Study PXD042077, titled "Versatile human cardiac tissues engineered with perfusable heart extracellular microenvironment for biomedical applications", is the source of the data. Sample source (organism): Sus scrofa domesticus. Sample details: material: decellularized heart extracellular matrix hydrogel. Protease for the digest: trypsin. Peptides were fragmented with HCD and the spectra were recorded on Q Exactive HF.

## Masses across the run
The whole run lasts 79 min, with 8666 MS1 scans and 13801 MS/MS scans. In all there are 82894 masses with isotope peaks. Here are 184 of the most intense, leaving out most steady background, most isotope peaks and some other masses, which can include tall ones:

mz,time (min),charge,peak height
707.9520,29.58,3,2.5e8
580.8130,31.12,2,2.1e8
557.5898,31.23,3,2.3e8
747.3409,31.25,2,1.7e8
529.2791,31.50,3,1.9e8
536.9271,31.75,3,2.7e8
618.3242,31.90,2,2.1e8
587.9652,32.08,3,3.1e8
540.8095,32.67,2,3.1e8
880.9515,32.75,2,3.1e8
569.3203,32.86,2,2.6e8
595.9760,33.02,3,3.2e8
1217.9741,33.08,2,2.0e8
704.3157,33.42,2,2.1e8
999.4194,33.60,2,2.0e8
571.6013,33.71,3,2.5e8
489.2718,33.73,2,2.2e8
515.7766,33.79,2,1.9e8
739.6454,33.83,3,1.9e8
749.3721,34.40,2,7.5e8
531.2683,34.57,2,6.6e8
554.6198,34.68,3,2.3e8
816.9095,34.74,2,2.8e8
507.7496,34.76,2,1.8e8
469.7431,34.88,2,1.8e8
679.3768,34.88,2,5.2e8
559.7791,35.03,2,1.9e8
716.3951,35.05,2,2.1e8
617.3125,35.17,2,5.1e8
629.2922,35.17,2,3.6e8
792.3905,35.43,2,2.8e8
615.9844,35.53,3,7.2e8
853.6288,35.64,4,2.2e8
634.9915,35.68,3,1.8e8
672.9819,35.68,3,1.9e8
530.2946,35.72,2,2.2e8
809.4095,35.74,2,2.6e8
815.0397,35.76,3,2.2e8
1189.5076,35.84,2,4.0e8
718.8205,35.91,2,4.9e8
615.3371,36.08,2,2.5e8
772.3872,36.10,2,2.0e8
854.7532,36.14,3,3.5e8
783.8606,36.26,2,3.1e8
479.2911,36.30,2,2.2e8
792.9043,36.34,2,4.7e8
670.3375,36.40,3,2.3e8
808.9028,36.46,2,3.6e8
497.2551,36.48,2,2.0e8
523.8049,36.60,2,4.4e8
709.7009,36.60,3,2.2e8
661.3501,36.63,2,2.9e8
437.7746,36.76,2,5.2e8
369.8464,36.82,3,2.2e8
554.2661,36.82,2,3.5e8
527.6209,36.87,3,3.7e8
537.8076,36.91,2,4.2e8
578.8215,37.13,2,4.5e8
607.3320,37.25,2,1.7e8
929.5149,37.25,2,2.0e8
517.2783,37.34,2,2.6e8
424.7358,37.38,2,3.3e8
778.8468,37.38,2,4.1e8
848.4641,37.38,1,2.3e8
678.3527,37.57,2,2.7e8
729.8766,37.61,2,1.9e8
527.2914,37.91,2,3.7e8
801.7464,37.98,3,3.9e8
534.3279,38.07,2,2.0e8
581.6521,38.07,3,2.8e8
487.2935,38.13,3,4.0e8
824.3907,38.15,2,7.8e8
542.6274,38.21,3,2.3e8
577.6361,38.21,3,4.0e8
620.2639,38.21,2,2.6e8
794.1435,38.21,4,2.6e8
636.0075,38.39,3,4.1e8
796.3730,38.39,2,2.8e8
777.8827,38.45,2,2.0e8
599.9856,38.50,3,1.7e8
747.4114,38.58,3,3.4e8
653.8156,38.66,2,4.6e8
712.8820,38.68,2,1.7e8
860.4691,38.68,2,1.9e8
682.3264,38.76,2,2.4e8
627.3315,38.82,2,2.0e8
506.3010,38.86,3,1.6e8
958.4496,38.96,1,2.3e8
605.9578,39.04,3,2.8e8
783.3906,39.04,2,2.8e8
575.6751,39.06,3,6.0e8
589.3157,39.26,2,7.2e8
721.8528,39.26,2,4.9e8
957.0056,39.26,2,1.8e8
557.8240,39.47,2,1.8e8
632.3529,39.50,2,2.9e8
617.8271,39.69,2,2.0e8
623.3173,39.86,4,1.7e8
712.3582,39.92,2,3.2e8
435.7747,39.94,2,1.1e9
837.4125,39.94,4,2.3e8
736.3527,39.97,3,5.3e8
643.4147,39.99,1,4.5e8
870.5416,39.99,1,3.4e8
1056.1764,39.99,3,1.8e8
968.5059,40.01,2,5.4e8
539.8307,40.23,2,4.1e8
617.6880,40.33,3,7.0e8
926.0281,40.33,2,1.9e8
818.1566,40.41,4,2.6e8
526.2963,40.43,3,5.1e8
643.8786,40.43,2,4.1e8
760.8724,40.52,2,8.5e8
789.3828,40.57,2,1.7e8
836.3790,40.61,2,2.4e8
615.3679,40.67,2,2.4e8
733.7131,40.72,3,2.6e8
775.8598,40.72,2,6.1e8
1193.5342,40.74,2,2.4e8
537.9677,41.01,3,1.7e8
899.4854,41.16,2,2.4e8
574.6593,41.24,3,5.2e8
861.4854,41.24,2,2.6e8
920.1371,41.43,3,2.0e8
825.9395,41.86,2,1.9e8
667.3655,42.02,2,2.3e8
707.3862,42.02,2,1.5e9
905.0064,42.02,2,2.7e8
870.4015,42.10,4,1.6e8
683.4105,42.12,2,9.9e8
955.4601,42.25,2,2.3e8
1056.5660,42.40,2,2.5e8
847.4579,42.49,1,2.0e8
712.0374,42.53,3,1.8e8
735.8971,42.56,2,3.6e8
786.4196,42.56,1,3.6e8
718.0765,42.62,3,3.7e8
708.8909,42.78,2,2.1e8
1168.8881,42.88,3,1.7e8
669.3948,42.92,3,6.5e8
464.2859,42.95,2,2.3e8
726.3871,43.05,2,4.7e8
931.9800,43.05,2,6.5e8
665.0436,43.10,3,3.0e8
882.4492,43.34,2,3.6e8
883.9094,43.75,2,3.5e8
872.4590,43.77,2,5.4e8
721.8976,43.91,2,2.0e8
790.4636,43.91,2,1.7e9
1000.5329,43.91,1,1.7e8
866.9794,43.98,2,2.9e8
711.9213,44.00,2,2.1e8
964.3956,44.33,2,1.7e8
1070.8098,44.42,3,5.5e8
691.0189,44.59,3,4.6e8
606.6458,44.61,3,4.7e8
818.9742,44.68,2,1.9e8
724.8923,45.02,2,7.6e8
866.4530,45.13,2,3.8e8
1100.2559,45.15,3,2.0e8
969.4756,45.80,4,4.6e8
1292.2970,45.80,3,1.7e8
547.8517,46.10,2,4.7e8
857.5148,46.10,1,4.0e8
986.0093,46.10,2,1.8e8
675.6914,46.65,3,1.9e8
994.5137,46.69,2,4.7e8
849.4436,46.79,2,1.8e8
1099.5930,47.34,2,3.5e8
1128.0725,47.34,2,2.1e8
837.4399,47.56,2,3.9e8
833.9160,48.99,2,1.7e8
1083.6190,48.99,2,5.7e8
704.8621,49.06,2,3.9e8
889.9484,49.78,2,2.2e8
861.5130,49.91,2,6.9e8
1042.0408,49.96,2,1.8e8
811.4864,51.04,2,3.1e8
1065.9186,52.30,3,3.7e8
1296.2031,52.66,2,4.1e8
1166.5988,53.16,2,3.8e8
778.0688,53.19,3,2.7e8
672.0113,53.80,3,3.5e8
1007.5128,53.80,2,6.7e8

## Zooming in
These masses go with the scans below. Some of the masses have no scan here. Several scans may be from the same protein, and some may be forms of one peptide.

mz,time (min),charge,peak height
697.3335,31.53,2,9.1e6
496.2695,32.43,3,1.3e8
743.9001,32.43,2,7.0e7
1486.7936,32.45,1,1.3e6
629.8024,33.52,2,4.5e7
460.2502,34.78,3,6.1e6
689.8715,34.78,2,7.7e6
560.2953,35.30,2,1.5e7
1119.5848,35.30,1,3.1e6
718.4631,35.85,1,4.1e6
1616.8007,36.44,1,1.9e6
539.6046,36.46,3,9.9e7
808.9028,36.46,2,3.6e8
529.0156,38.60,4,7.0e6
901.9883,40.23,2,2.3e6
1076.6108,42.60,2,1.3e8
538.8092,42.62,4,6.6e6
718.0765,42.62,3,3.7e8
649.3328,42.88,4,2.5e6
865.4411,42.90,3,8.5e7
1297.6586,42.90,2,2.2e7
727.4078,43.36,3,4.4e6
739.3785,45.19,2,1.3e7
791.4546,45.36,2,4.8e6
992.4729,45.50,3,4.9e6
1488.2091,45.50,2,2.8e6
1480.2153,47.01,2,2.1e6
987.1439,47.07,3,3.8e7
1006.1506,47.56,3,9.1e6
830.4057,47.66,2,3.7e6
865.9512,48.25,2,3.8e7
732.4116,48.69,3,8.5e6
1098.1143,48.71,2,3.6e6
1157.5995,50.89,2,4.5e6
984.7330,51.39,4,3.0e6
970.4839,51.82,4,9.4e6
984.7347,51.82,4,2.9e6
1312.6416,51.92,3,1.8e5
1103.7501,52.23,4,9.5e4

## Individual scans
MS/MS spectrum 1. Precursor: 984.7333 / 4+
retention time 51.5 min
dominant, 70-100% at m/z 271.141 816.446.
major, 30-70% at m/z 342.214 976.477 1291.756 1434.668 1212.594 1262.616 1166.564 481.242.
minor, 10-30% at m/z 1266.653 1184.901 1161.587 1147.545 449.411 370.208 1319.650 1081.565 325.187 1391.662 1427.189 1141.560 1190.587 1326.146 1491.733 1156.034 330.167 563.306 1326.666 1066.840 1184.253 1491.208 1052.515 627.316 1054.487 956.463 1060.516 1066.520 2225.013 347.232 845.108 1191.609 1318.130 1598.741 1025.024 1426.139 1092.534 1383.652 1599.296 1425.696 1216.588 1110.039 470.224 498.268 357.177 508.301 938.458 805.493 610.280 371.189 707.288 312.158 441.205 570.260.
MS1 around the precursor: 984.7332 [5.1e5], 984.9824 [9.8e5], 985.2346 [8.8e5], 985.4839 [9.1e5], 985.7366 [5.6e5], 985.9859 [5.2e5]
Fragment annotation:
271.141	b3+
312.158	int. ELS-H2O
330.167	int. ELS
342.214	a4+
347.232	y3+
357.177	int. VQE
370.208	b4+
470.224	int. PGVTD
481.242	b5-NH3+
498.268	b5+
563.306	y5+
610.280	b6-NH3+
627.316	b6+
816.446	y8+
938.458	b9-H2O+
956.463	b9+
976.477	y9+
1052.515	b10-NH3+
1147.545	y20-NH3++
1156.034	y20++
1190.587	y11+
1212.594	y21++
1319.650	y12+
1326.146	y23++
1425.696	y25-NH3++
1598.741	y28++
Peptide matches: {"VGNVQELSELSEQVLETLHDAMH(cam)ETLC(cam)PGVTDISK": "less likely, 15%", "VGNVQELSELSEQVLETLH(cam)DAMHETLC(cam)PGVTDISK": "less likely, 15%"}
The doubt is over which residue is modified.
Protein: Collagen alpha-3(VI) chain (COL6A3, A0A8D0XST9), if the peptide is right

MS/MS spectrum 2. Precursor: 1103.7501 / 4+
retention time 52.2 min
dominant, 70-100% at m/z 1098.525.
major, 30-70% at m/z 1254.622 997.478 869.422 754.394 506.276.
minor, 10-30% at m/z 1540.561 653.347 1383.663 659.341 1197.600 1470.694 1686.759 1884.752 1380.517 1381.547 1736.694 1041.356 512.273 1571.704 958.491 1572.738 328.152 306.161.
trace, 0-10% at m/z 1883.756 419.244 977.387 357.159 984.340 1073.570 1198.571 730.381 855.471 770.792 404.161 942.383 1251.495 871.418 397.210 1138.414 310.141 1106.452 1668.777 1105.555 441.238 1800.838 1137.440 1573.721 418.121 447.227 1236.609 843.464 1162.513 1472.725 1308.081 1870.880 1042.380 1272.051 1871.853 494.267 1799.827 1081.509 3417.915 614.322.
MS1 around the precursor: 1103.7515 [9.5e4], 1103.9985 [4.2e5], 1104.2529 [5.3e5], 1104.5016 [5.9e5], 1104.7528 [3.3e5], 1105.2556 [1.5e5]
Fragment annotation:
306.161	y2+
310.141	int. PTE-H2O
328.152	int. PTE
357.159	int. C(cam)PV
397.210	int. GPLE
404.161	b3+
418.121	int. C(cam)PC(cam)
419.244	y3+
441.238	int. PTEL
447.227	int. FALD
506.276	y4+
512.273	int. PTELA
653.347	y5+
659.341	int. PTELAF
754.394	y6+
770.792	b12++
869.422	y7+
942.383	b15++
984.340	b7+
997.478	y8+
1041.356	b8+
1081.509	y9-NH3+
1098.525	y9+
1138.414	b9+
1162.513	b19++
1197.600	y10+
1236.609	y11-H2O+
1251.495	b10+
1254.622	y11+
1383.663	y12+
1470.694	y13+
1540.561	b12+
1572.738	y28-NH3++
1668.777	y15-H2O+
1686.759	y15+
1736.694	b14+
1799.827	y16+
1800.838	y16+ 13C
1870.880	y17+
1883.756	b15+
1884.752	b15+ 13C
Peptide matches: {"DKC(cam)PC(cam)C(cam)YGPLEC(cam)PVFPTELAFALDTSEGVTQDTFSLMR": "almost certain, 99%"}
Protein: Collagen alpha-3(VI) chain (COL6A3, A0A8D0XST9)

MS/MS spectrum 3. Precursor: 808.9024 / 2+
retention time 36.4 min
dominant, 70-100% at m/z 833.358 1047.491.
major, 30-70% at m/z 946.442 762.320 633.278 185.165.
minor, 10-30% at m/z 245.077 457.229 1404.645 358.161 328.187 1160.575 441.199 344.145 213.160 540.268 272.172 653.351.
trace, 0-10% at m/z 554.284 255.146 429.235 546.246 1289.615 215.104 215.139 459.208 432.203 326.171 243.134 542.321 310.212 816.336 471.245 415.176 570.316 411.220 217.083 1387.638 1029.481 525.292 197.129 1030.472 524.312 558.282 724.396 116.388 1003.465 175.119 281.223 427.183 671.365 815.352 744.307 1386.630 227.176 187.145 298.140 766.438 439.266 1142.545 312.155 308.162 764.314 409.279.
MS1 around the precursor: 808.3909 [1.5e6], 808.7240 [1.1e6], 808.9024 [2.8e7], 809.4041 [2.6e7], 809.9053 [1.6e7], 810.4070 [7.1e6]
Fragment annotation:
175.119	y1+
185.165	a2+
187.145	int. LT-CO
197.129	int. LT-H2O
213.160	b2+
215.104	int. VD
215.139	int. LT
217.083	int. ES
243.134	int. EL
245.077	int. DE
255.146	y2-NH3+
272.172	y2+
328.187	b3+
344.145	int. VDE
358.161	int. DEL
415.176	y3-NH3+
429.235	a4+
432.203	y3+
457.229	b4+
459.208	int. DELT
542.321	a5+
546.246	y4+
570.316	b5+
633.278	y5+
653.351	b6-H2O+
671.365	b6+
744.307	y6-H2O+
762.320	y6+
766.438	b7-H2O+
815.352	y7-H2O+
816.336	y7-NH3+
833.358	y7+
946.442	y8+
1029.481	y9-H2O+
1030.472	y9-NH3+
1047.491	y9+
1160.575	y10+
1289.615	y11+
1386.630	y12-H2O+
1387.638	y12-H2O+ 13C
1404.645	y12+
Peptide matches: {"IVDELTIAESNC(cam)PR": "almost certain, 99%"}
Protein: Collagen alpha-3(VI) chain (COL6A3, A0A8D0XST9)

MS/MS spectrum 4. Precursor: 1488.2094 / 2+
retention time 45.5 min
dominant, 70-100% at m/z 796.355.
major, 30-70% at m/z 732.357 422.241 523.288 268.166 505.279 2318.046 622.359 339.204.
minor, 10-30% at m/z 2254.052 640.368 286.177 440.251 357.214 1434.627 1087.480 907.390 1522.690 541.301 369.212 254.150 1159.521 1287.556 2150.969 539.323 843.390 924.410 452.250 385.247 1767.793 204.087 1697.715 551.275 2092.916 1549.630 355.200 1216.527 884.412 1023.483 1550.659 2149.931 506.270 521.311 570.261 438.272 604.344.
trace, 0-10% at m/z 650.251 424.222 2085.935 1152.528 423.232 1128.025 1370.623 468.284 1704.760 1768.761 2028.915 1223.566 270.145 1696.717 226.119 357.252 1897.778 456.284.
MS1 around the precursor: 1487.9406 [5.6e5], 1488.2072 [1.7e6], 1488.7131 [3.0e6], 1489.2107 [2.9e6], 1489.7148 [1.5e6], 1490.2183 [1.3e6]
Fragment annotation:
226.119	int. PAG
254.150	int. GPV
268.166	b3-H2O+
270.145	int. TPA
286.177	b3+
357.214	int. SVVA
357.252	a4+
385.247	b4+
422.241	int. PAGPV
423.232	y3+
438.272	b5-H2O+
456.284	b5+
539.323	b6-H2O+
570.261	y4+
640.368	b7-H2O+
650.251	int. PEM(ox)FE
732.357	y6-CH4SO+
796.355	y6+
907.390	y7-NH3+
924.410	y7+
1023.483	y8-CH4SO+
1087.480	y8+
1152.528	y9-CH4SO+
1159.521	y20++
1216.527	y9+
1223.566	y10-CH4SO+
1287.556	y10+
1370.623	y11-CH4SO+
1434.627	y11+
1549.630	y12+
1696.717	y13+
1697.715	y13+ 13C
2028.915	y17-CH4SO+
2085.935	y18-CH4SO+
2092.916	y17+
2149.931	y18+
2254.052	y20-CH4SO+
2318.046	y20+
Peptide matches: {"VSVVATTPAGPVEAFDFAEYQPEM(ox)FEK": "almost certain, 99%"}
Protein: Collagen alpha-3(VI) chain (COL6A3, A0A8D0XST9)

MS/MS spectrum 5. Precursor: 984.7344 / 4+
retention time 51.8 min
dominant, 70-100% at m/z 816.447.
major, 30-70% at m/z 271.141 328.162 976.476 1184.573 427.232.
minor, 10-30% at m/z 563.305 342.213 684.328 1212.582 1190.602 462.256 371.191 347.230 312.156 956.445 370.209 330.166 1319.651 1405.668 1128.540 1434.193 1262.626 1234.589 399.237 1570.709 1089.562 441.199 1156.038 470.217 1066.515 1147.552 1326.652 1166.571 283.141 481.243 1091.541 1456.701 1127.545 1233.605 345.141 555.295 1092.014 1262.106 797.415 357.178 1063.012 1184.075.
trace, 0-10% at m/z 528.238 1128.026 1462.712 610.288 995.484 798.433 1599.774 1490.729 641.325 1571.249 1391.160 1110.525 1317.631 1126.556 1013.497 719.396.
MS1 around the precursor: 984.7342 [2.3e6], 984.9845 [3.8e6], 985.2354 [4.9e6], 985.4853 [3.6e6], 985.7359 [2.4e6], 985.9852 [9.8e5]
Fragment annotation:
271.141	int. GNV
312.156	int. ELS-H2O
328.162	b3+
330.166	int. ELS
345.141	int. SEQ
347.230	y3+
357.178	int. VQE
371.191	int. QEL
399.237	a4+
427.232	b4+
462.256	y4+
481.243	int. ETLH
555.295	b5+
563.305	y5+
684.328	b6+
719.396	y7+
797.415	b7+
798.433	y8-H2O+
816.447	y8+
976.476	y9+
995.484	b9-H2O+
1013.497	b9+
1063.012	y19++
1089.562	y10+
1126.556	b10+
1127.545	y20++
1166.571	b21-NH3++
1184.075	y21++
1190.602	y11+
1233.605	y22++
1319.651	y12+
1405.668	y25++
1456.701	y13+
1570.709	y14-NH3+
Peptide matches: {"(cam)-VGNVQELSELSEQVLETLHDAMHETLC(cam)PGVTDISK": "more likely than not, 70%"}
Protein: Collagen alpha-3(VI) chain (COL6A3, A0A8D0XST9), if the peptide is right

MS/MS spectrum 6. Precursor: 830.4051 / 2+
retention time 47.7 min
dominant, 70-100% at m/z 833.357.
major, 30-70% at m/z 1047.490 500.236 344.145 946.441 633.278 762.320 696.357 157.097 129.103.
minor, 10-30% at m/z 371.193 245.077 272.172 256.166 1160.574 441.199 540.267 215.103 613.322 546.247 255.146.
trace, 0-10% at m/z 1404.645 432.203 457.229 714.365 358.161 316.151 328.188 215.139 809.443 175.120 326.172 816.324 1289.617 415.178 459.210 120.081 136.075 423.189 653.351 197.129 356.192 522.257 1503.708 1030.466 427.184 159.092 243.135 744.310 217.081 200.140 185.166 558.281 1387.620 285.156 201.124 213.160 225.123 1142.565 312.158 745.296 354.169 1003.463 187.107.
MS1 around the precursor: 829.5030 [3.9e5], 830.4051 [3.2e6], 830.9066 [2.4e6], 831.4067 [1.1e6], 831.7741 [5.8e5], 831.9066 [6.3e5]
Against scan 3, this peptide measures about 43.01 Da heavier. Recurring here: scan 3's y5+, y6+, y7+, y8+, y9+, y10+, y11+ and y12+. Shifted by that mass: scan 3's b2+ to 256.166, b3+ to 371.193, b4+ to 500.236, b5+ to 613.322, b6+ to 714.365.
Fragment annotation:
129.103	a1+
157.097	b1+
175.120	y1+
187.107	int. VD-CO
197.129	int. LT-H2O
215.103	int. VD
215.139	int. LT
217.081	int. ES
225.123	int. EL-H2O
243.135	int. EL
245.077	int. DE
255.146	y2-NH3+
256.166	b2+
272.172	y2+
344.145	int. VDE
358.161	int. DEL
371.193	b3+
415.178	y3-NH3+
432.203	y3+
457.229	int. VDEL
459.210	int. DELT
500.236	b4+
546.247	y4+
613.322	b5+
633.278	y5+
696.357	b6-H2O+
714.365	b6+
744.310	y6-H2O+
745.296	y6-NH3+
762.320	y6+
809.443	b7-H2O+
816.324	y7-NH3+
833.357	y7+
946.441	y8+
1030.466	y9-NH3+
1047.490	y9+
1142.565	y10-H2O+
1160.574	y10+
1289.617	y11+
1387.620	y12-NH3+
1404.645	y12+
1503.708	y13+
Peptide matches: {"(carb)-IVDELTIAESNC(cam)PR": "highly likely, 90%"}
Protein: Collagen alpha-3(VI) chain (COL6A3, A0A8D0XST9)

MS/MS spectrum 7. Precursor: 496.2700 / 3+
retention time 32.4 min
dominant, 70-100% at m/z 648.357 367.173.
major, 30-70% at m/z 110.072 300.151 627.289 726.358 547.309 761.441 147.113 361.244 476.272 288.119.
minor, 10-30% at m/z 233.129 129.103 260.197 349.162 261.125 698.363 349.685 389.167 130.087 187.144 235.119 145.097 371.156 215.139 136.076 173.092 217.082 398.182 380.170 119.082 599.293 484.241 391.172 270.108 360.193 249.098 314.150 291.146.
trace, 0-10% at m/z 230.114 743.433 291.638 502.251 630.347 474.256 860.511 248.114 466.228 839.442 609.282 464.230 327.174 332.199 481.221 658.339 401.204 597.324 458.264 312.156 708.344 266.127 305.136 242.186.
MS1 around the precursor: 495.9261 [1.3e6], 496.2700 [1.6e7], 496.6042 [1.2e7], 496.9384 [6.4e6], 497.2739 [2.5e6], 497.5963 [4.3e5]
Fragment annotation:
110.072	imm. H
129.103	y1-H2O+
130.087	y1-NH3+
136.076	imm. Y
145.097	int. TA-CO
147.113	y1+
173.092	int. TA
187.144	int. LT-CO
215.139	int. LT
217.082	int. DT
230.114	b2+
233.129	int. PY-CO
235.119	int. HP
242.186	y2-H2O+
260.197	y2+
261.125	int. PY
266.127	int. QH
270.108	int. TAD-H2O
288.119	int. TAD
314.150	b5++
349.162	b3-H2O+
360.193	int. PYV
361.244	y3+
367.173	b3+
389.167	int. TADT
398.182	int. HPY
401.204	int. LTAD
458.264	y4-H2O+
464.230	b4+
476.272	y4+
547.309	y5+
599.293	a5+
609.282	b5-H2O+
627.289	b5+
630.347	y6-H2O+
648.357	y6+
698.363	a6+
708.344	b6-H2O+
726.358	b6+
743.433	y7-H2O+
761.441	y7+
839.442	b7+
860.511	y8+
Peptide matches: {"TQHPYVLTADTLK": "almost certain, 99%"}
Protein: Collagen alpha-3(VI) chain (COL6A3, A0A8D0XST9)

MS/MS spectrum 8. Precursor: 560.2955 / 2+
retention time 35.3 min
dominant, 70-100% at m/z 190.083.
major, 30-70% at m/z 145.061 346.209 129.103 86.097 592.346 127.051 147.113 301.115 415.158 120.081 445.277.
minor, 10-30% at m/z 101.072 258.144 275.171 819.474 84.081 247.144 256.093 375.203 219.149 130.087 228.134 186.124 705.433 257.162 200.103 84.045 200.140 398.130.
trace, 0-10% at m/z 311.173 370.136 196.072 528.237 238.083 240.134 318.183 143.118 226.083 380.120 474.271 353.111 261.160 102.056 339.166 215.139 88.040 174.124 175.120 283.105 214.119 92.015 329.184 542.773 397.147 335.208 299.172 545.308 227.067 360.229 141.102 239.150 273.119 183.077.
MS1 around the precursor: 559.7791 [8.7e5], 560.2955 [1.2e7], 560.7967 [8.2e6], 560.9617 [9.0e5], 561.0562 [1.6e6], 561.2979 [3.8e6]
Fragment annotation:
84.045	imm. Q-NH3
84.081	imm. K-NH3
86.097	imm. L/I
88.040	imm. D
101.072	imm. Q
120.081	imm. F
129.103	y1-H2O+
130.087	y1-NH3+
145.061	a1+
147.113	y1+
200.103	int. AQ
200.140	int. NI-CO
219.149	int. FV-CO
228.134	int. NI
247.144	int. FV
257.162	y2-H2O+
258.144	y2-NH3+
261.160	int. IF
273.119	a2+
275.171	y2+
283.105	b2-H2O+
299.172	int. VAQ
301.115	b2+
318.183	int. FVA
329.184	y3-NH3+
346.209	y3+
360.229	int. IFV
375.203	int. NIF
397.147	b3-H2O+
398.130	b3-NH3+
415.158	b3+
445.277	y4+
474.271	y8++
528.237	b4+
592.346	y5+
705.433	y6+
819.474	y7+
Peptide matches: {"(cam)-DQNIFVAQK": "highly likely, 85%"}
Protein: Collagen alpha-3(VI) chain (COL6A3, A0A8D0XST9)

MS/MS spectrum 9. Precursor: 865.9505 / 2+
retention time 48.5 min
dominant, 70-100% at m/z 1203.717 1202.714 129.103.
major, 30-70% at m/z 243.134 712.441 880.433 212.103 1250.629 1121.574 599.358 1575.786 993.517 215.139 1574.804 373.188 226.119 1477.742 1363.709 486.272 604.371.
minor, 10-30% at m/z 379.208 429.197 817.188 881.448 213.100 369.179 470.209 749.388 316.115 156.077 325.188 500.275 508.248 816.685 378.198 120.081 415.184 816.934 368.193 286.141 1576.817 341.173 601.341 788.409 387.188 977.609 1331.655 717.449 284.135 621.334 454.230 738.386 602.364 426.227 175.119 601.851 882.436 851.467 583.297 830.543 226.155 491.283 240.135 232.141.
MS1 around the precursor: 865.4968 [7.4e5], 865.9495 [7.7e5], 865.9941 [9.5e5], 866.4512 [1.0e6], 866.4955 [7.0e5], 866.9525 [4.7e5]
Fragment annotation:
120.081	imm. F
129.103	a1+
175.119	y1+
226.155	a2+
232.141	y2+
325.188	int. PNL
368.193	b3+
373.188	int. QLM
379.208	y3+
454.230	int. PNLE
486.272	int. LMQL
508.248	y4+
621.334	y5+
738.386	b6+
749.388	y6+
851.467	b7+
880.433	y7+
993.517	y8+
1121.574	y9+
1250.629	y10+
1363.709	y11+
1477.742	y12+
1574.804	y13+
Peptide matches: {"(cam)-VPNLEQLMQLEFGR": "highly likely, 85%"}
Protein: Collagen alpha-3(VI) chain (COL6A3, A0A8D0XST9)

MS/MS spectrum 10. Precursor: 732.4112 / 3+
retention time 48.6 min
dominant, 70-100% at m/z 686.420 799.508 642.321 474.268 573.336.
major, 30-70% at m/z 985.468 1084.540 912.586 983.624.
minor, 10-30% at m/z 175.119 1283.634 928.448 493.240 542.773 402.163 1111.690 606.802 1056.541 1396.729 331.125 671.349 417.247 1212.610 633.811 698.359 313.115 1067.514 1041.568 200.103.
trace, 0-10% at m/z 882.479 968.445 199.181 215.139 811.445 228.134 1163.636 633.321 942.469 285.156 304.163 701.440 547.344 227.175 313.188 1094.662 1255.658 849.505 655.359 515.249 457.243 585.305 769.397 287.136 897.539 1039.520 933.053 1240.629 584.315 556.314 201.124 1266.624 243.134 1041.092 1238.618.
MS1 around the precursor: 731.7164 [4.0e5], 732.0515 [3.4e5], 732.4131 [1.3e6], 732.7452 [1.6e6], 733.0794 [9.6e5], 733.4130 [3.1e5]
Fragment annotation:
175.119	y1+
199.181	int. LI-CO
200.103	int. QA
215.139	int. LE-CO
227.175	int. LI
228.134	int. VQ
243.134	int. LE
285.156	int. GVQ
287.136	y2-NH3+
304.163	y2+
313.115	b3-H2O+
313.188	int. QAL
331.125	b3+
402.163	b4+
417.247	y3+
457.243	y4-NH3+
474.268	y4+
493.240	b9++
515.249	b5+
542.773	b10++
547.344	y10-H2O++
556.314	y5-NH3+
573.336	y5+
606.802	b11++
633.321	b12-H2O++
633.811	b12-NH3++
642.321	b12++
671.349	b6+
686.420	y6+
799.508	y7+
897.539	y16++
912.586	y8+
928.448	b8+
933.053	y17++
968.445	b9-NH3+
983.624	y9+
985.468	b9+
1041.092	y19++
1056.541	a10+
1067.514	b10-NH3+
1084.540	b10+
1094.662	y10-NH3+
1111.690	y10+
1212.610	b11+
1283.634	b12+
1396.729	b13+
Peptide matches: {"(carb)-ASEALRQEGVQALILVGLER": "highly likely, 85%"}
Protein: Collagen alpha-3(VI) chain (COL6A3, A0A8D0XST9)

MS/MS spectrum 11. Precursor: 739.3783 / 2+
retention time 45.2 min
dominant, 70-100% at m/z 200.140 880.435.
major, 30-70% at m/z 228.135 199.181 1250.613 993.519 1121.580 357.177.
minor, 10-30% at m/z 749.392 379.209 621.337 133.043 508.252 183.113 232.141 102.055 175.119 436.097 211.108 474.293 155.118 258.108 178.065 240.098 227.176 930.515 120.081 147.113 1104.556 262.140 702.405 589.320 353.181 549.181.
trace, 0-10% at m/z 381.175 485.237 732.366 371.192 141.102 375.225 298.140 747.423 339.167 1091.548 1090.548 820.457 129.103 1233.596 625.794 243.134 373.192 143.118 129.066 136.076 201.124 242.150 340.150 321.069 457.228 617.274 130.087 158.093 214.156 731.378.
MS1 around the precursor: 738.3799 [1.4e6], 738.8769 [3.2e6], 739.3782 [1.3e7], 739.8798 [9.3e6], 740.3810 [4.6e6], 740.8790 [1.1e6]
Against scan 9, this peptide measures about 253.14 Da lighter. Shared peaks include that scan's y3+, y4+, y5+, y6+, y7+, y8+, y9+ and y10+. Shifted by that mass: that scan's b6+ to 485.237 (b4+ here).
Fragment annotation:
102.055	imm. E
120.081	imm. F
158.093	y1-NH3+
175.119	y1+
200.140	a2+
211.108	b2-NH3+
214.156	int. QL-CO
228.135	b2+
232.141	y2+
240.098	int. EQ-H2O
242.150	int. QL
243.134	int. LE
258.108	int. EQ
339.167	b3-H2O+
340.150	b3-NH3+
353.181	int. LEQ-H2O
357.177	b3+
371.192	int. LEQ
373.192	int. QLM
379.209	y3+
485.237	b4+
508.252	y4+
621.337	y5+
731.378	y6-H2O+
732.366	y6-NH3+
749.392	y6+
880.435	y7+
993.519	y8+
1104.556	y9-NH3+
1121.580	y9+
1233.596	y10-NH3+
1250.613	y10+
Peptide matches: {"NLEQLMQLEFGR": "almost certain, 99%"}
Protein: Collagen alpha-3(VI) chain (COL6A3, A0A8D0XST9)

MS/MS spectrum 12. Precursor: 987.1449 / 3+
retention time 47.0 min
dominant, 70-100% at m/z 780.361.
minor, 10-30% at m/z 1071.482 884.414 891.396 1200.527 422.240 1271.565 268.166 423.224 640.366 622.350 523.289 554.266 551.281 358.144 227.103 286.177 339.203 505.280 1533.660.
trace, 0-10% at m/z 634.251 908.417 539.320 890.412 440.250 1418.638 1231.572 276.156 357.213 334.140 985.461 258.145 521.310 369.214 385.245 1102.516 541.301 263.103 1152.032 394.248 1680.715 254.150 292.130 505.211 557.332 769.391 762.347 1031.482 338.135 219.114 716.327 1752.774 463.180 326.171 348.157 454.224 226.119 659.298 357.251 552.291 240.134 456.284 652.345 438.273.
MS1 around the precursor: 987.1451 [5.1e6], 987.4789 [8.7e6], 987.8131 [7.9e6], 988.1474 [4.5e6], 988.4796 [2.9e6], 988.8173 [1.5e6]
Relative to scan 4, this peptide measures about 15.99 Da lighter. Shared peaks include that scan's b3+, b4+, b5+ and y3+. Moved by the same mass: scan 4's y4+ to 554.266, y6+ to 780.361, y7+ to 908.417, y8+ to 1071.482, y9+ to 1200.527.
Fragment annotation:
219.114	int. AF
226.119	int. QP
227.103	int. PE
254.150	int. GPV
258.145	y2-H2O+
263.103	int. FD
268.166	b3-H2O+
276.156	y2+
286.177	b3+
292.130	int. YQ
326.171	int. PVE
334.140	int. AFD
348.157	int. EAF
357.213	int. SVVA
357.251	a4+
358.144	int. PEM
385.245	b4+
422.240	int. PAGPV
423.224	y3+
438.273	b5-H2O+
456.284	b5+
463.180	int. EAFD
505.211	int. PEMF
539.320	b6-H2O+
551.281	int. PAGPVE
554.266	y4+
557.332	b6+
634.251	int. PEMFE
640.366	b7-H2O+
762.347	y6-H2O+
780.361	y6+
890.412	y7-H2O+
891.396	y7-NH3+
908.417	y7+
1071.482	y8+
1200.527	y9+
1271.565	y10+
1418.638	y11+
1533.660	y12+
1680.715	y13+
Peptide matches: {"VSVVATTPAGPVEAFDFAEYQPEMFEK": "almost certain, 99%"}
Protein: Collagen alpha-3(VI) chain (COL6A3, A0A8D0XST9)

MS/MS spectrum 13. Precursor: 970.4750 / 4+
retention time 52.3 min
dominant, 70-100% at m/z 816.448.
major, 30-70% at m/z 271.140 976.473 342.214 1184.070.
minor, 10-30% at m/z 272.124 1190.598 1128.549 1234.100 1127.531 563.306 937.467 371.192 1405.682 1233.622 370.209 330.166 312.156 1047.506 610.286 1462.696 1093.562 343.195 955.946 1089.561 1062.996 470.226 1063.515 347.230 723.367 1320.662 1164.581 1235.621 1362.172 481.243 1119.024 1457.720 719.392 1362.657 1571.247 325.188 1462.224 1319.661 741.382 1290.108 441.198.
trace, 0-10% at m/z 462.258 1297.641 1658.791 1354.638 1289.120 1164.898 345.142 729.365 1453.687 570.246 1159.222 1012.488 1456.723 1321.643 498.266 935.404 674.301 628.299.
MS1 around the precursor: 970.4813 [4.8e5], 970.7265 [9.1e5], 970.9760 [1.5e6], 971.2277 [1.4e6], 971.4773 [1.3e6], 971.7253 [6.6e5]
Fragment annotation:
271.140	b3+
312.156	int. ELS-H2O
330.166	int. ELS
342.214	a4+
345.142	int. SEQ
347.230	y3+
370.209	b4+
371.192	int. QEL
462.258	y4+
470.226	int. PGVTD
481.243	b5-NH3+
498.266	b5+
563.306	y5+
610.286	b6-NH3+
719.392	y7+
723.367	b7-NH3+
816.448	y8+
937.467	y25+++
955.946	y17++
976.473	y9+
1012.488	y18++
1062.996	y19++
1089.561	y10+
1119.024	y20-NH3++
1127.531	y20++
1184.070	y21++
1190.598	y11+
1233.622	y22++
1289.120	y23-NH3++
1297.641	y23++
1319.661	y12+
1320.662	y12+ 13C
1362.172	y24++
1405.682	y25++
1453.687	y26-NH3++
1456.723	y13+
1457.720	y13+ 13C
1462.224	y26++
1658.791	y15+
Peptide matches: {"VGNVQELSELSEQVLETLHDAMHETLC(cam)PGVTDISK": "almost certain, 99%"}
Protein: Collagen alpha-3(VI) chain (COL6A3, A0A8D0XST9)

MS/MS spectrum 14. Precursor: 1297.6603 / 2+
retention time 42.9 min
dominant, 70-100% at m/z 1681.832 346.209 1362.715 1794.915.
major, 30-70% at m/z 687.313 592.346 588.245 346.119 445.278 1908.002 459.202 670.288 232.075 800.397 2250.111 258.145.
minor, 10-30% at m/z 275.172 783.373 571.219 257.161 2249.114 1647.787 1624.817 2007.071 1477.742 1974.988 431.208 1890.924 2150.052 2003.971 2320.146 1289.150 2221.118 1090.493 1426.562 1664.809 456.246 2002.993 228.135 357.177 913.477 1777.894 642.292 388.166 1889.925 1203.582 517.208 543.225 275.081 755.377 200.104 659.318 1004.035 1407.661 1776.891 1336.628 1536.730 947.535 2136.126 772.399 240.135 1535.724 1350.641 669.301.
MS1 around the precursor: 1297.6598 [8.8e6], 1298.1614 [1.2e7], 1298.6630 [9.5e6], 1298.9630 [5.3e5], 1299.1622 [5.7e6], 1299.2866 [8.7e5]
Relative to scan 8, this peptide measures about 1474.73 Da heavier. Shared peaks include scan 8's y2+, y3+, y4+ and y5+.
Fragment annotation:
200.104	int. AQ
228.135	int. NL
232.075	b2+
257.161	y2-H2O+
258.145	y2-NH3+
275.081	int. C(cam)N
275.172	y2+
346.119	b3+
346.209	y3+
357.177	int. NLE
388.166	int. C(cam)NL
431.208	a4+
445.278	y4+
456.246	int. NLEV
459.202	b4+
517.208	int. C(cam)NLE
571.219	b5-NH3+
588.245	b5+
592.346	y5+
659.318	a6+
669.301	b6-H2O+
670.288	b6-NH3+
687.313	b6+
772.399	a7+
783.373	b7-NH3+
800.397	b7+
913.477	b8+
947.535	y8+
1004.035	y18++
1289.150	parent-NH3++
1362.715	y12+
1477.742	y13+
1624.817	y14+
1647.787	b15+
1664.809	y15-NH3+
1681.832	y15+
1776.891	y16-H2O+
1777.894	y16-NH3+
1794.915	y16+
1908.002	y17+
2007.071	y18+
2136.126	y19+
2150.052	b19+
2221.118	a20+
2249.114	b20+
2250.111	b20+ 13C
2320.146	b21+
Peptide matches: {"AC(cam)NLEVILGFDGSRDQNIFVAQK": "almost certain, 99%"}
Protein: Collagen alpha-3(VI) chain (COL6A3, A0A8D0XST9)

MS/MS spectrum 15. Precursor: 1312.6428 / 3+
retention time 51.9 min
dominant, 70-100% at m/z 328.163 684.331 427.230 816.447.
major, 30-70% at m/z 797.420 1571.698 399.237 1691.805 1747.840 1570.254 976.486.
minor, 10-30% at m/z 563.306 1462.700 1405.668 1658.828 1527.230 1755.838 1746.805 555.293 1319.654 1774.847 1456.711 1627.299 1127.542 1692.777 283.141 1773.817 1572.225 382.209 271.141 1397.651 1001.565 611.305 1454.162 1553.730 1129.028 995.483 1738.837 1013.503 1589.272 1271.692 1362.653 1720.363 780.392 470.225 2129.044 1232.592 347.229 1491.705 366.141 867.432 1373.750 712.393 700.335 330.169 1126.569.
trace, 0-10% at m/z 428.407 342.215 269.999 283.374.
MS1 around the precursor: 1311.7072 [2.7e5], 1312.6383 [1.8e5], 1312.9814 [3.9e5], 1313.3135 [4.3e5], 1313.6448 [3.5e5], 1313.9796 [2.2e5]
Fragment annotation:
271.141	int. GNV
328.163	b3+
330.169	int. ELS
347.229	y3+
399.237	a4+
427.230	b4+
470.225	int. PGVTD
555.293	b5+
563.306	y5+
684.331	b6+
780.392	b7-NH3+
797.420	b7+
816.447	y8+
867.432	b8-NH3+
976.486	y9+
995.483	b9-H2O+
1013.503	b9+
1126.569	b10+
1127.542	y20++
1319.654	y12+
1405.668	y25++
1456.711	y13+
1570.254	y28++
1746.805	y31-NH3++
1755.838	y16-H2O+
1773.817	y16+
Peptide matches: {"(cam)-VGNVQELSELSEQVLETLHDAMHETLC(cam)PGVTDISK": "about even, 40%"}
Protein: Collagen alpha-3(VI) chain (COL6A3, A0A8D0XST9), if the peptide is right

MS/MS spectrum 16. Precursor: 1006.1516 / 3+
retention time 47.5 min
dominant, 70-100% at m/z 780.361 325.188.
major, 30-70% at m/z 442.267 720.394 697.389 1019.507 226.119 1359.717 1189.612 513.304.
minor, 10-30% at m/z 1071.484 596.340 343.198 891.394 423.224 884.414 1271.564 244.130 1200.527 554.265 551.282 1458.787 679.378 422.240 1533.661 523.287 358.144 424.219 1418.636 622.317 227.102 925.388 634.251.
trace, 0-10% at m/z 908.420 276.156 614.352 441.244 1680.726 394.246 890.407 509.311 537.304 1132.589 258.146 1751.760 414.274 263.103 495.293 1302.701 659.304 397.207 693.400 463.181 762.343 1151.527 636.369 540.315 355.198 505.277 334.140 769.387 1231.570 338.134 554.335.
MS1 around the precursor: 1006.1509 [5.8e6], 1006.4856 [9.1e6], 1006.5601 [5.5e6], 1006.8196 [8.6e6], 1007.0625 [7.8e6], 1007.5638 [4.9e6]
Relative to scan 12, the neutral mass is about 57.02 Da heavier. Shared peaks include that scan's y6+, y7+, y8+, y9+, y10+, y11+, y12+ and y13+. Moved by the same mass: scan 12's b3+ to 343.198, b4+ to 442.267, b5+ to 513.304, b6+ to 614.352.
Fragment annotation:
226.119	b2-H2O+
227.102	int. PE
244.130	b2+
258.146	y2-H2O+
263.103	int. FD
276.156	y2+
325.188	b3-H2O+
334.140	int. AFD
343.198	b3+
358.144	int. PEM
397.207	int. PVEA
414.274	a4+
422.240	int. PAGPV
423.224	y3+
442.267	b4+
463.181	int. EAFD
495.293	b5-H2O+
513.304	b5+
551.282	int. PAGPVE
554.265	y4+
596.340	b6-H2O+
614.352	b6+
634.251	int. PEMFE
659.304	int. PVEAFD
697.389	b7-H2O+
762.343	y6-H2O+
780.361	y6+
890.407	y7-H2O+
891.394	y7-NH3+
908.420	y7+
1071.484	y8+
1151.527	y20++
1200.527	y9+
1271.564	y10+
1418.636	y11+
1533.661	y12+
1680.726	y13+
1751.760	y14+
Peptide matches: {"(cam)-VSVVATTPAGPVEAFDFAEYQPEMFEK": "more likely than not, 75%"}
Protein: Collagen alpha-3(VI) chain (COL6A3, A0A8D0XST9), if the peptide is right

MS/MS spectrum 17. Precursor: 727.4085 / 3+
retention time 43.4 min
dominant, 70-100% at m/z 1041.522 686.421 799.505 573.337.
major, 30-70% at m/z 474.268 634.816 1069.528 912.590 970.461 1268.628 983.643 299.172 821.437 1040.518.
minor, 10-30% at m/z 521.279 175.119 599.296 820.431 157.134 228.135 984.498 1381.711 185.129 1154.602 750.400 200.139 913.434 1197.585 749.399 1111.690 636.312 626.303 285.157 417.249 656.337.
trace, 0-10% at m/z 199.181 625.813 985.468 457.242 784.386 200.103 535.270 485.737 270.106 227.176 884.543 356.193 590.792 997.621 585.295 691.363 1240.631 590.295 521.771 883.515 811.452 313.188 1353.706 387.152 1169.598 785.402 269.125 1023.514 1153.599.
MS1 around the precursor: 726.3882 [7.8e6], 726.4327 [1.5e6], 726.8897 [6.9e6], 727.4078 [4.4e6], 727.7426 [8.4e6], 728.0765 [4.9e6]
Against scan 10, this peptide measures about 15.01 Da lighter. Recurring here: scan 10's y1+, y3+, y4+, y5+, y6+, y7+, y8+ and y10+. Moved by the same mass, divided by the ion's charge: scan 10's b4+ to 387.152, b6+ to 656.337, b8+ to 913.434, b9+ to 970.461, b9++ to 485.737.
Fragment annotation:
157.134	int. AL-CO
175.119	y1+
185.129	int. AL
199.181	int. LI-CO
200.103	int. QA
200.139	int. VQ-CO
227.176	int. LI
228.135	int. VQ
285.157	int. GVQ
299.172	int. VQA
313.188	int. QAL
356.193	int. GVQA
387.152	b4+
417.249	y3+
457.242	y4-NH3+
474.268	y4+
485.737	b9++
535.270	b10++
573.337	y5+
590.295	b11-H2O++
590.792	b11-H2O++ 13C
599.296	b11++
625.813	b12-H2O++
626.303	b12-NH3++
634.816	b12++
656.337	b6+
686.421	y6+
691.363	b13++
799.505	y7+
912.590	y8+
913.434	b8+
970.461	b9+
1069.528	b10+
1111.690	y10+
1169.598	a11+
1197.585	b11+
1240.631	a12+
1268.628	b12+
1353.706	a13+
1381.711	b13+
Peptide matches: {"AS(fo)EALRQEGVQALILVGLER": "more likely than not, 70%", "(fo)-ASEALRQEGVQALILVGLER": "less likely, 5%"}
The doubt is over which residue is modified.
Protein: Collagen alpha-3(VI) chain (COL6A3, A0A8D0XST9), if the peptide is right

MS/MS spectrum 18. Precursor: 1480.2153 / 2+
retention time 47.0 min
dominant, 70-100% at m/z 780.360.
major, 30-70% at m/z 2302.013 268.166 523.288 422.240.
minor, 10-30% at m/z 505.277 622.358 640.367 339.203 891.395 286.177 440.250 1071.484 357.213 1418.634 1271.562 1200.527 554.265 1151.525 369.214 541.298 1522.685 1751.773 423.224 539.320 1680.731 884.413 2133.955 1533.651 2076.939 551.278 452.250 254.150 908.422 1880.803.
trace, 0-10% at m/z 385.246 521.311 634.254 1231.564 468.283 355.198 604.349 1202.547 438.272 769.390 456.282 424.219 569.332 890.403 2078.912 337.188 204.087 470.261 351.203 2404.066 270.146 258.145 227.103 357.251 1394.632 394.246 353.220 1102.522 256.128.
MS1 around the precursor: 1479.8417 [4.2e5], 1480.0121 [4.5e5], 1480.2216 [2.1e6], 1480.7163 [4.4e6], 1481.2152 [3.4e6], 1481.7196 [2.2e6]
The same neutral mass as scan 12, in a different charge state and at about the same time. Recurring here: scan 12's y6+, y7+, y8+, y9+, y10+, y11+, y12+ and y13+.
Fragment annotation:
227.103	int. PE
254.150	int. GPV
258.145	y2-H2O+
268.166	b3-H2O+
270.146	int. TPA
286.177	b3+
357.213	int. SVVA
357.251	a4+
385.246	b4+
422.240	int. PAGPV
423.224	y3+
438.272	b5-H2O+
456.282	b5+
539.320	b6-H2O+
554.265	y4+
634.254	int. PEMFE
640.367	b7-H2O+
780.360	y6+
890.403	y7-H2O+
891.395	y7-NH3+
908.422	y7+
1071.484	y8+
1151.525	y20++
1200.527	y9+
1271.562	y10+
1418.634	y11+
1533.651	y12+
1680.731	y13+
1751.773	y14+
1880.803	y15+
2076.939	y17+
2133.955	y18+
Peptide matches: {"VSVVATTPAGPVEAFDFAEYQPEMFEK": "almost certain, 99%"}
Protein: Collagen alpha-3(VI) chain (COL6A3, A0A8D0XST9)

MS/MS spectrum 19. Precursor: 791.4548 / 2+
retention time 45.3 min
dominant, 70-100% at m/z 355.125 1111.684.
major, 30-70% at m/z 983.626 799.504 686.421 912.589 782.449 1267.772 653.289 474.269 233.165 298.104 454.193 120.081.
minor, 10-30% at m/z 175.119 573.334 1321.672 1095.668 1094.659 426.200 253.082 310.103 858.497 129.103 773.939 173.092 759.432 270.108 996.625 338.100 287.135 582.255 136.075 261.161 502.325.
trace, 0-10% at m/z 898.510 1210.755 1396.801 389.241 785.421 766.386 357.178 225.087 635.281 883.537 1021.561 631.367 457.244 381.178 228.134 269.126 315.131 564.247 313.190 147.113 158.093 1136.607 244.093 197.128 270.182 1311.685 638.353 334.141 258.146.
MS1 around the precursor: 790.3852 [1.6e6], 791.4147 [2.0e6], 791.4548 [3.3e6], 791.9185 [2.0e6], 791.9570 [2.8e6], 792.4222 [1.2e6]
Fragment annotation:
158.093	y1-NH3+
175.119	y1+
228.134	int. VQ
244.093	int. E(cam)G
270.182	int. LVG
287.135	a2+
298.104	b2-NH3+
313.190	int. QAL
315.131	b2+
355.125	b3-NH3+
454.193	b4-NH3+
457.244	y4-NH3+
474.269	y4+
573.334	y5+
582.255	b5-NH3+
653.289	b6-NH3+
686.421	y6+
782.449	parent-H2O++
799.504	y7+
912.589	y8+
983.626	y9+
1094.659	y10-NH3+
1095.668	y10-NH3+ 13C
1111.684	y10+
1210.755	y11+
1267.772	y12+
Peptide matches: {"QE(cam)GVQALILVGLER": "about even, 50%", "(cam)-QEGVQALILVGLER": "less likely, 10%"}
The doubt is over which residue is modified.
Protein: Collagen alpha-3(VI) chain (COL6A3, A0A8D0XST9), if the peptide is right

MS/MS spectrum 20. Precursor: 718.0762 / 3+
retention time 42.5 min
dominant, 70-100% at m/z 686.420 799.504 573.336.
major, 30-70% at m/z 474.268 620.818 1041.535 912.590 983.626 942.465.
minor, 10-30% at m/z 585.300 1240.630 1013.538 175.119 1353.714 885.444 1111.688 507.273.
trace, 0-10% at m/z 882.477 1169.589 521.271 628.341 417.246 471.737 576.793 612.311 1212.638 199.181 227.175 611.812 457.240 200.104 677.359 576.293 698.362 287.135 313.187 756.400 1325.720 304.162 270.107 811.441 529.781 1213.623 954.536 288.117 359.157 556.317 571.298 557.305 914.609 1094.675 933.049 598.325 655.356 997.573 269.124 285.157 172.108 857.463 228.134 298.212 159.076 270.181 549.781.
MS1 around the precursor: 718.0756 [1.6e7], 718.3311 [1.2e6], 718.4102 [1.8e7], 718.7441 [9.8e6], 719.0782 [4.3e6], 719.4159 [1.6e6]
Relative to scan 10, this peptide measures about 43.01 Da lighter. Recurring here: that scan's y4+, y5+, y6+, y7+, y8+, y9+, y10+ and y17++. Moved by the same mass: scan 10's b3+ to 288.117, b4+ to 359.157, b6+ to 628.341, b8+ to 885.444, b9+ to 942.465.
Fragment annotation:
159.076	b2+
172.108	int. QA-CO
175.119	y1+
199.181	int. LI-CO
200.104	int. QA
227.175	int. LI
228.134	int. VQ
270.107	b3-H2O+
270.181	int. LVG
285.157	int. GVQ
287.135	y2-NH3+
288.117	b3+
298.212	int. ALI
304.162	y2+
313.187	int. QAL
359.157	b4+
417.246	y3+
457.240	y4-NH3+
471.737	b9++
474.268	y4+
521.271	b10++
573.336	y5+
576.293	b11-H2O++
576.793	b11-H2O++ 13C
585.300	b11++
611.812	b12-H2O++
612.311	b12-NH3++
620.818	b12++
628.341	b6+
677.359	b13++
686.420	y6+
756.400	b7+
799.504	y7+
885.444	b8+
912.590	y8+
933.049	y17++
942.465	b9+
983.626	y9+
997.573	y18++
1013.538	a10+
1041.535	b10+
1111.688	y10+
1169.589	b11+
1212.638	a12+
1240.630	b12+
1325.720	a13+
1353.714	b13+
Peptide matches: {"ASEALRQEGVQALILVGLER": "almost certain, 99%"}
Protein: Collagen alpha-3(VI) chain (COL6A3, A0A8D0XST9)

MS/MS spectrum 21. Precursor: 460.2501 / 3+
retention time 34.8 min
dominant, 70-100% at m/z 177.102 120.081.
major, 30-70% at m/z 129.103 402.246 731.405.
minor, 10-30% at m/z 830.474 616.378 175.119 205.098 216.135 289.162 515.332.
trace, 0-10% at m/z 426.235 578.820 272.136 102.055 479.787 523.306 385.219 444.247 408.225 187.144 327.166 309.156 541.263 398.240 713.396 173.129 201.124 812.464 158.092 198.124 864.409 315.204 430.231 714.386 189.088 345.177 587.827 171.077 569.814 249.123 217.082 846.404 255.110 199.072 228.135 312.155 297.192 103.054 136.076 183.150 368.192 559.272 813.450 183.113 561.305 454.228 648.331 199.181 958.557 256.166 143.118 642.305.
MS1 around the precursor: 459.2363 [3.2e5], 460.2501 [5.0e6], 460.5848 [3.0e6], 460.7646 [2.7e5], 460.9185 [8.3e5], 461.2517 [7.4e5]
Fragment annotation:
102.055	imm. E
120.081	imm. F
158.092	y1-NH3+
175.119	y1+
177.102	a2+
189.088	int. ES-CO
198.124	int. SK-H2O
199.072	int. ES-H2O
205.098	b2+
216.135	int. SK
217.082	int. ES
228.135	int. LN
272.136	y2-NH3+
289.162	y2+
297.192	int. SKV-H2O
315.204	int. SKV
327.166	int. ESK-H2O
345.177	int. ESK
385.219	y3-NH3+
402.246	y3+
430.231	int. SKVD
444.247	int. ESKV
479.787	y8++
515.332	y4+
523.306	y9++
578.820	y10-H2O++
587.827	y10++
616.378	y5+
648.331	b6+
713.396	y6-H2O+
714.386	y6-NH3+
731.405	y6+
812.464	y7-H2O+
813.450	y7-NH3+
830.474	y7+
846.404	b8-H2O+
864.409	b8+
Peptide matches: {"GFESKVDTILNR": "almost certain, 99%"}
Protein: Collagen alpha-3(VI) chain (COL6A3, A0A8D0XST9)

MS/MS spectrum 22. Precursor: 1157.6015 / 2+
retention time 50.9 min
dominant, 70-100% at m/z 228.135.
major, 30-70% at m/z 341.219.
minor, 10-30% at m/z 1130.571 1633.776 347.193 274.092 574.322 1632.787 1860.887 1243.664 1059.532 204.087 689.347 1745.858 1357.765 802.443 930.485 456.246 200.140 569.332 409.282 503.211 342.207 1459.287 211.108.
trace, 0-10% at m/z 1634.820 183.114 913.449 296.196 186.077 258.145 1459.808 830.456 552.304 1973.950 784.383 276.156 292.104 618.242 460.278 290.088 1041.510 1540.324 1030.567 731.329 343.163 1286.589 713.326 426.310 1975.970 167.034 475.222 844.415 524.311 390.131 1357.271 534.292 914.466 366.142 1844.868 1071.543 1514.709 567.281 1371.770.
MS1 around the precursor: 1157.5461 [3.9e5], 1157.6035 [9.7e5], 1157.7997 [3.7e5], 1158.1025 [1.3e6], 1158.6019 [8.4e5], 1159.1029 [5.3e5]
Fragment annotation:
200.140	a2+
211.108	b2-NH3+
228.135	b2+
258.145	y2-H2O+
276.156	y2+
341.219	b3+
343.163	int. LDN
347.193	y3+
390.131	int. D(-h2o)YE
456.246	int. NLLD
460.278	y4+
503.211	int. LD(-h2o)YE
552.304	b5-NH3+
569.332	b5+
574.322	y5+
689.347	y6+
930.485	y8+
1059.532	y9+
1071.543	b9+
1130.571	y10+
1243.664	y11+
1632.787	y14+
1745.858	y15+
1860.887	y16+
Peptide matches: {"LNLLDLD(-h2o)YELAEQLDNIAEK": "more likely than not, 80%", "LNLLDLDYE(-h2o)LAEQLDNIAEK": "less likely, 10%"}
The doubt is over which residue is modified.
Protein: Collagen alpha-3(VI) chain (COL6A3, A0A8D0XST9)

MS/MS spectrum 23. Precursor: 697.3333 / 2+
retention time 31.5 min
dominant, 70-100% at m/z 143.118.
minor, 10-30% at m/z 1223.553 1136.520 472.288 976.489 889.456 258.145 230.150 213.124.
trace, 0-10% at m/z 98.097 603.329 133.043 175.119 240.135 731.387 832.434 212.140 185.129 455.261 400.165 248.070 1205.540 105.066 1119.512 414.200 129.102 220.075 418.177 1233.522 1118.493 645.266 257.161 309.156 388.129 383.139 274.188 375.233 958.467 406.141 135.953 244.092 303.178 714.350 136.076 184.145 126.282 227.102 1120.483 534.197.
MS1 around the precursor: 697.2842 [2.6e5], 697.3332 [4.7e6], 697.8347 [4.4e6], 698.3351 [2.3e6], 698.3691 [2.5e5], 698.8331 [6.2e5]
Fragment annotation:
133.043	imm. C(cam)
143.118	a1+
175.119	y1+
220.075	int. SC(cam)-CO
230.150	a2+
240.135	b2-H2O+
248.070	int. SC(cam)
257.161	y2-NH3+
258.145	b2+
274.188	y2+
375.233	y3+
400.165	b3-H2O+
406.141	int. C(cam)SGT
418.177	b3+
455.261	y4-NH3+
472.288	y4+
603.329	y5+
645.266	b6-H2O+
731.387	y6+
832.434	y7+
889.456	y8+
976.489	y9+
1120.483	b10+
1136.520	y10+
1205.540	y11-H2O+
1223.553	y11+
Peptide matches: {"(cam)-ISC(cam)SGTQMPTVR": "more likely than not, 80%"}
Protein: Collagen alpha-3(VI) chain (COL6A3, A0A8D0XST9), if the peptide is right

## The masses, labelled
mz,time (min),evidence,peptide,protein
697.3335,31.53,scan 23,(cam)-ISC(cam)SGTQMPTVR (uncertain),"COL6A3, if the peptide is right"
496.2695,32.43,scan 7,TQHPYVLTADTLK,COL6A3
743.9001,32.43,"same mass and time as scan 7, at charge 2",TQHPYVLTADTLK,COL6A3
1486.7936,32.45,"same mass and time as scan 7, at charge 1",TQHPYVLTADTLK,COL6A3
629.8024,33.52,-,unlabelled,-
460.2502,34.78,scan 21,GFESKVDTILNR,COL6A3
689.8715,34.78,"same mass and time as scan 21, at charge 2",GFESKVDTILNR,COL6A3
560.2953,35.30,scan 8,(cam)-DQNIFVAQK,COL6A3
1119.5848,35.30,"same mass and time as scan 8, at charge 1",(cam)-DQNIFVAQK,COL6A3
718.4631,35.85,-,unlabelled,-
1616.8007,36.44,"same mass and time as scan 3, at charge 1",IVDELTIAESNC(cam)PR,COL6A3
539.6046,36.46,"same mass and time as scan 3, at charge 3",IVDELTIAESNC(cam)PR,COL6A3
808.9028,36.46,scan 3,IVDELTIAESNC(cam)PR,COL6A3
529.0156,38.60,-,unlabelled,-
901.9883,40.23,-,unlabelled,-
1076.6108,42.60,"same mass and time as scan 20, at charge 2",ASEALRQEGVQALILVGLER,COL6A3
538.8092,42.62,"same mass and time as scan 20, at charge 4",ASEALRQEGVQALILVGLER,COL6A3
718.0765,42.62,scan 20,ASEALRQEGVQALILVGLER,COL6A3
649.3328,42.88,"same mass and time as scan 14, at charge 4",AC(cam)NLEVILGFDGSRDQNIFVAQK,COL6A3
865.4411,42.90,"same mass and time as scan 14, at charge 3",AC(cam)NLEVILGFDGSRDQNIFVAQK,COL6A3
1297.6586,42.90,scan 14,AC(cam)NLEVILGFDGSRDQNIFVAQK,COL6A3
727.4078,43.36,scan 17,AS(fo)EALRQEGVQALILVGLER (uncertain),"COL6A3, if the peptide is right"
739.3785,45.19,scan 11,NLEQLMQLEFGR,COL6A3
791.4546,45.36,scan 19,QE(cam)GVQALILVGLER (only a guess),"COL6A3, if the peptide is right"
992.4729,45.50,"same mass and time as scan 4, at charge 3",VSVVATTPAGPVEAFDFAEYQPEM(ox)FEK,COL6A3
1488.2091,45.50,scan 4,VSVVATTPAGPVEAFDFAEYQPEM(ox)FEK,COL6A3
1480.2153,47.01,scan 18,VSVVATTPAGPVEAFDFAEYQPEMFEK,COL6A3
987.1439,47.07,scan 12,VSVVATTPAGPVEAFDFAEYQPEMFEK,COL6A3
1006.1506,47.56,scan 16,(cam)-VSVVATTPAGPVEAFDFAEYQPEMFEK (uncertain),"COL6A3, if the peptide is right"
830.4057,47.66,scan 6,(carb)-IVDELTIAESNC(cam)PR,COL6A3
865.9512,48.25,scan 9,(cam)-VPNLEQLMQLEFGR,COL6A3
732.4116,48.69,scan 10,(carb)-ASEALRQEGVQALILVGLER,COL6A3
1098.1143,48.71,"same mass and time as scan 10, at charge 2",(carb)-ASEALRQEGVQALILVGLER,COL6A3
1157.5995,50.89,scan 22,LNLLDLD(-h2o)YELAEQLDNIAEK (site uncertain),COL6A3
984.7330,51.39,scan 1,VGNVQELSELSEQVLETLHDAMH(cam)ETLC(cam)PGVTDISK (only a guess),"COL6A3, if the peptide is right"
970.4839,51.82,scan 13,VGNVQELSELSEQVLETLHDAMHETLC(cam)PGVTDISK,COL6A3
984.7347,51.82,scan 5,(cam)-VGNVQELSELSEQVLETLHDAMHETLC(cam)PGVTDISK (uncertain),"COL6A3, if the peptide is right"
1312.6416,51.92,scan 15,(cam)-VGNVQELSELSEQVLETLHDAMHETLC(cam)PGVTDISK (only a guess),"COL6A3, if the peptide is right"
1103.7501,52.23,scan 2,DKC(cam)PC(cam)C(cam)YGPLEC(cam)PVFPTELAFALDTSEGVTQDTFSLMR,COL6A3

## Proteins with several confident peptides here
- Scans 2, 3, 4, 6, 7, 8, 9, 10, 11, 12, 13, 14, 18, 20, 21 and 22: 12 peptides of Collagen alpha-3(VI) chain (COL6A3, A0A8D0XST9). These scans cover residues 1798-1867, 1886-1912, 1918-1930, 1964-1997, 2007-2026, 2384-2421 and 2427-2440 of its 3191 residues. Scans 1, 5, 15, 16, 17, 19 and 23 may belong here too.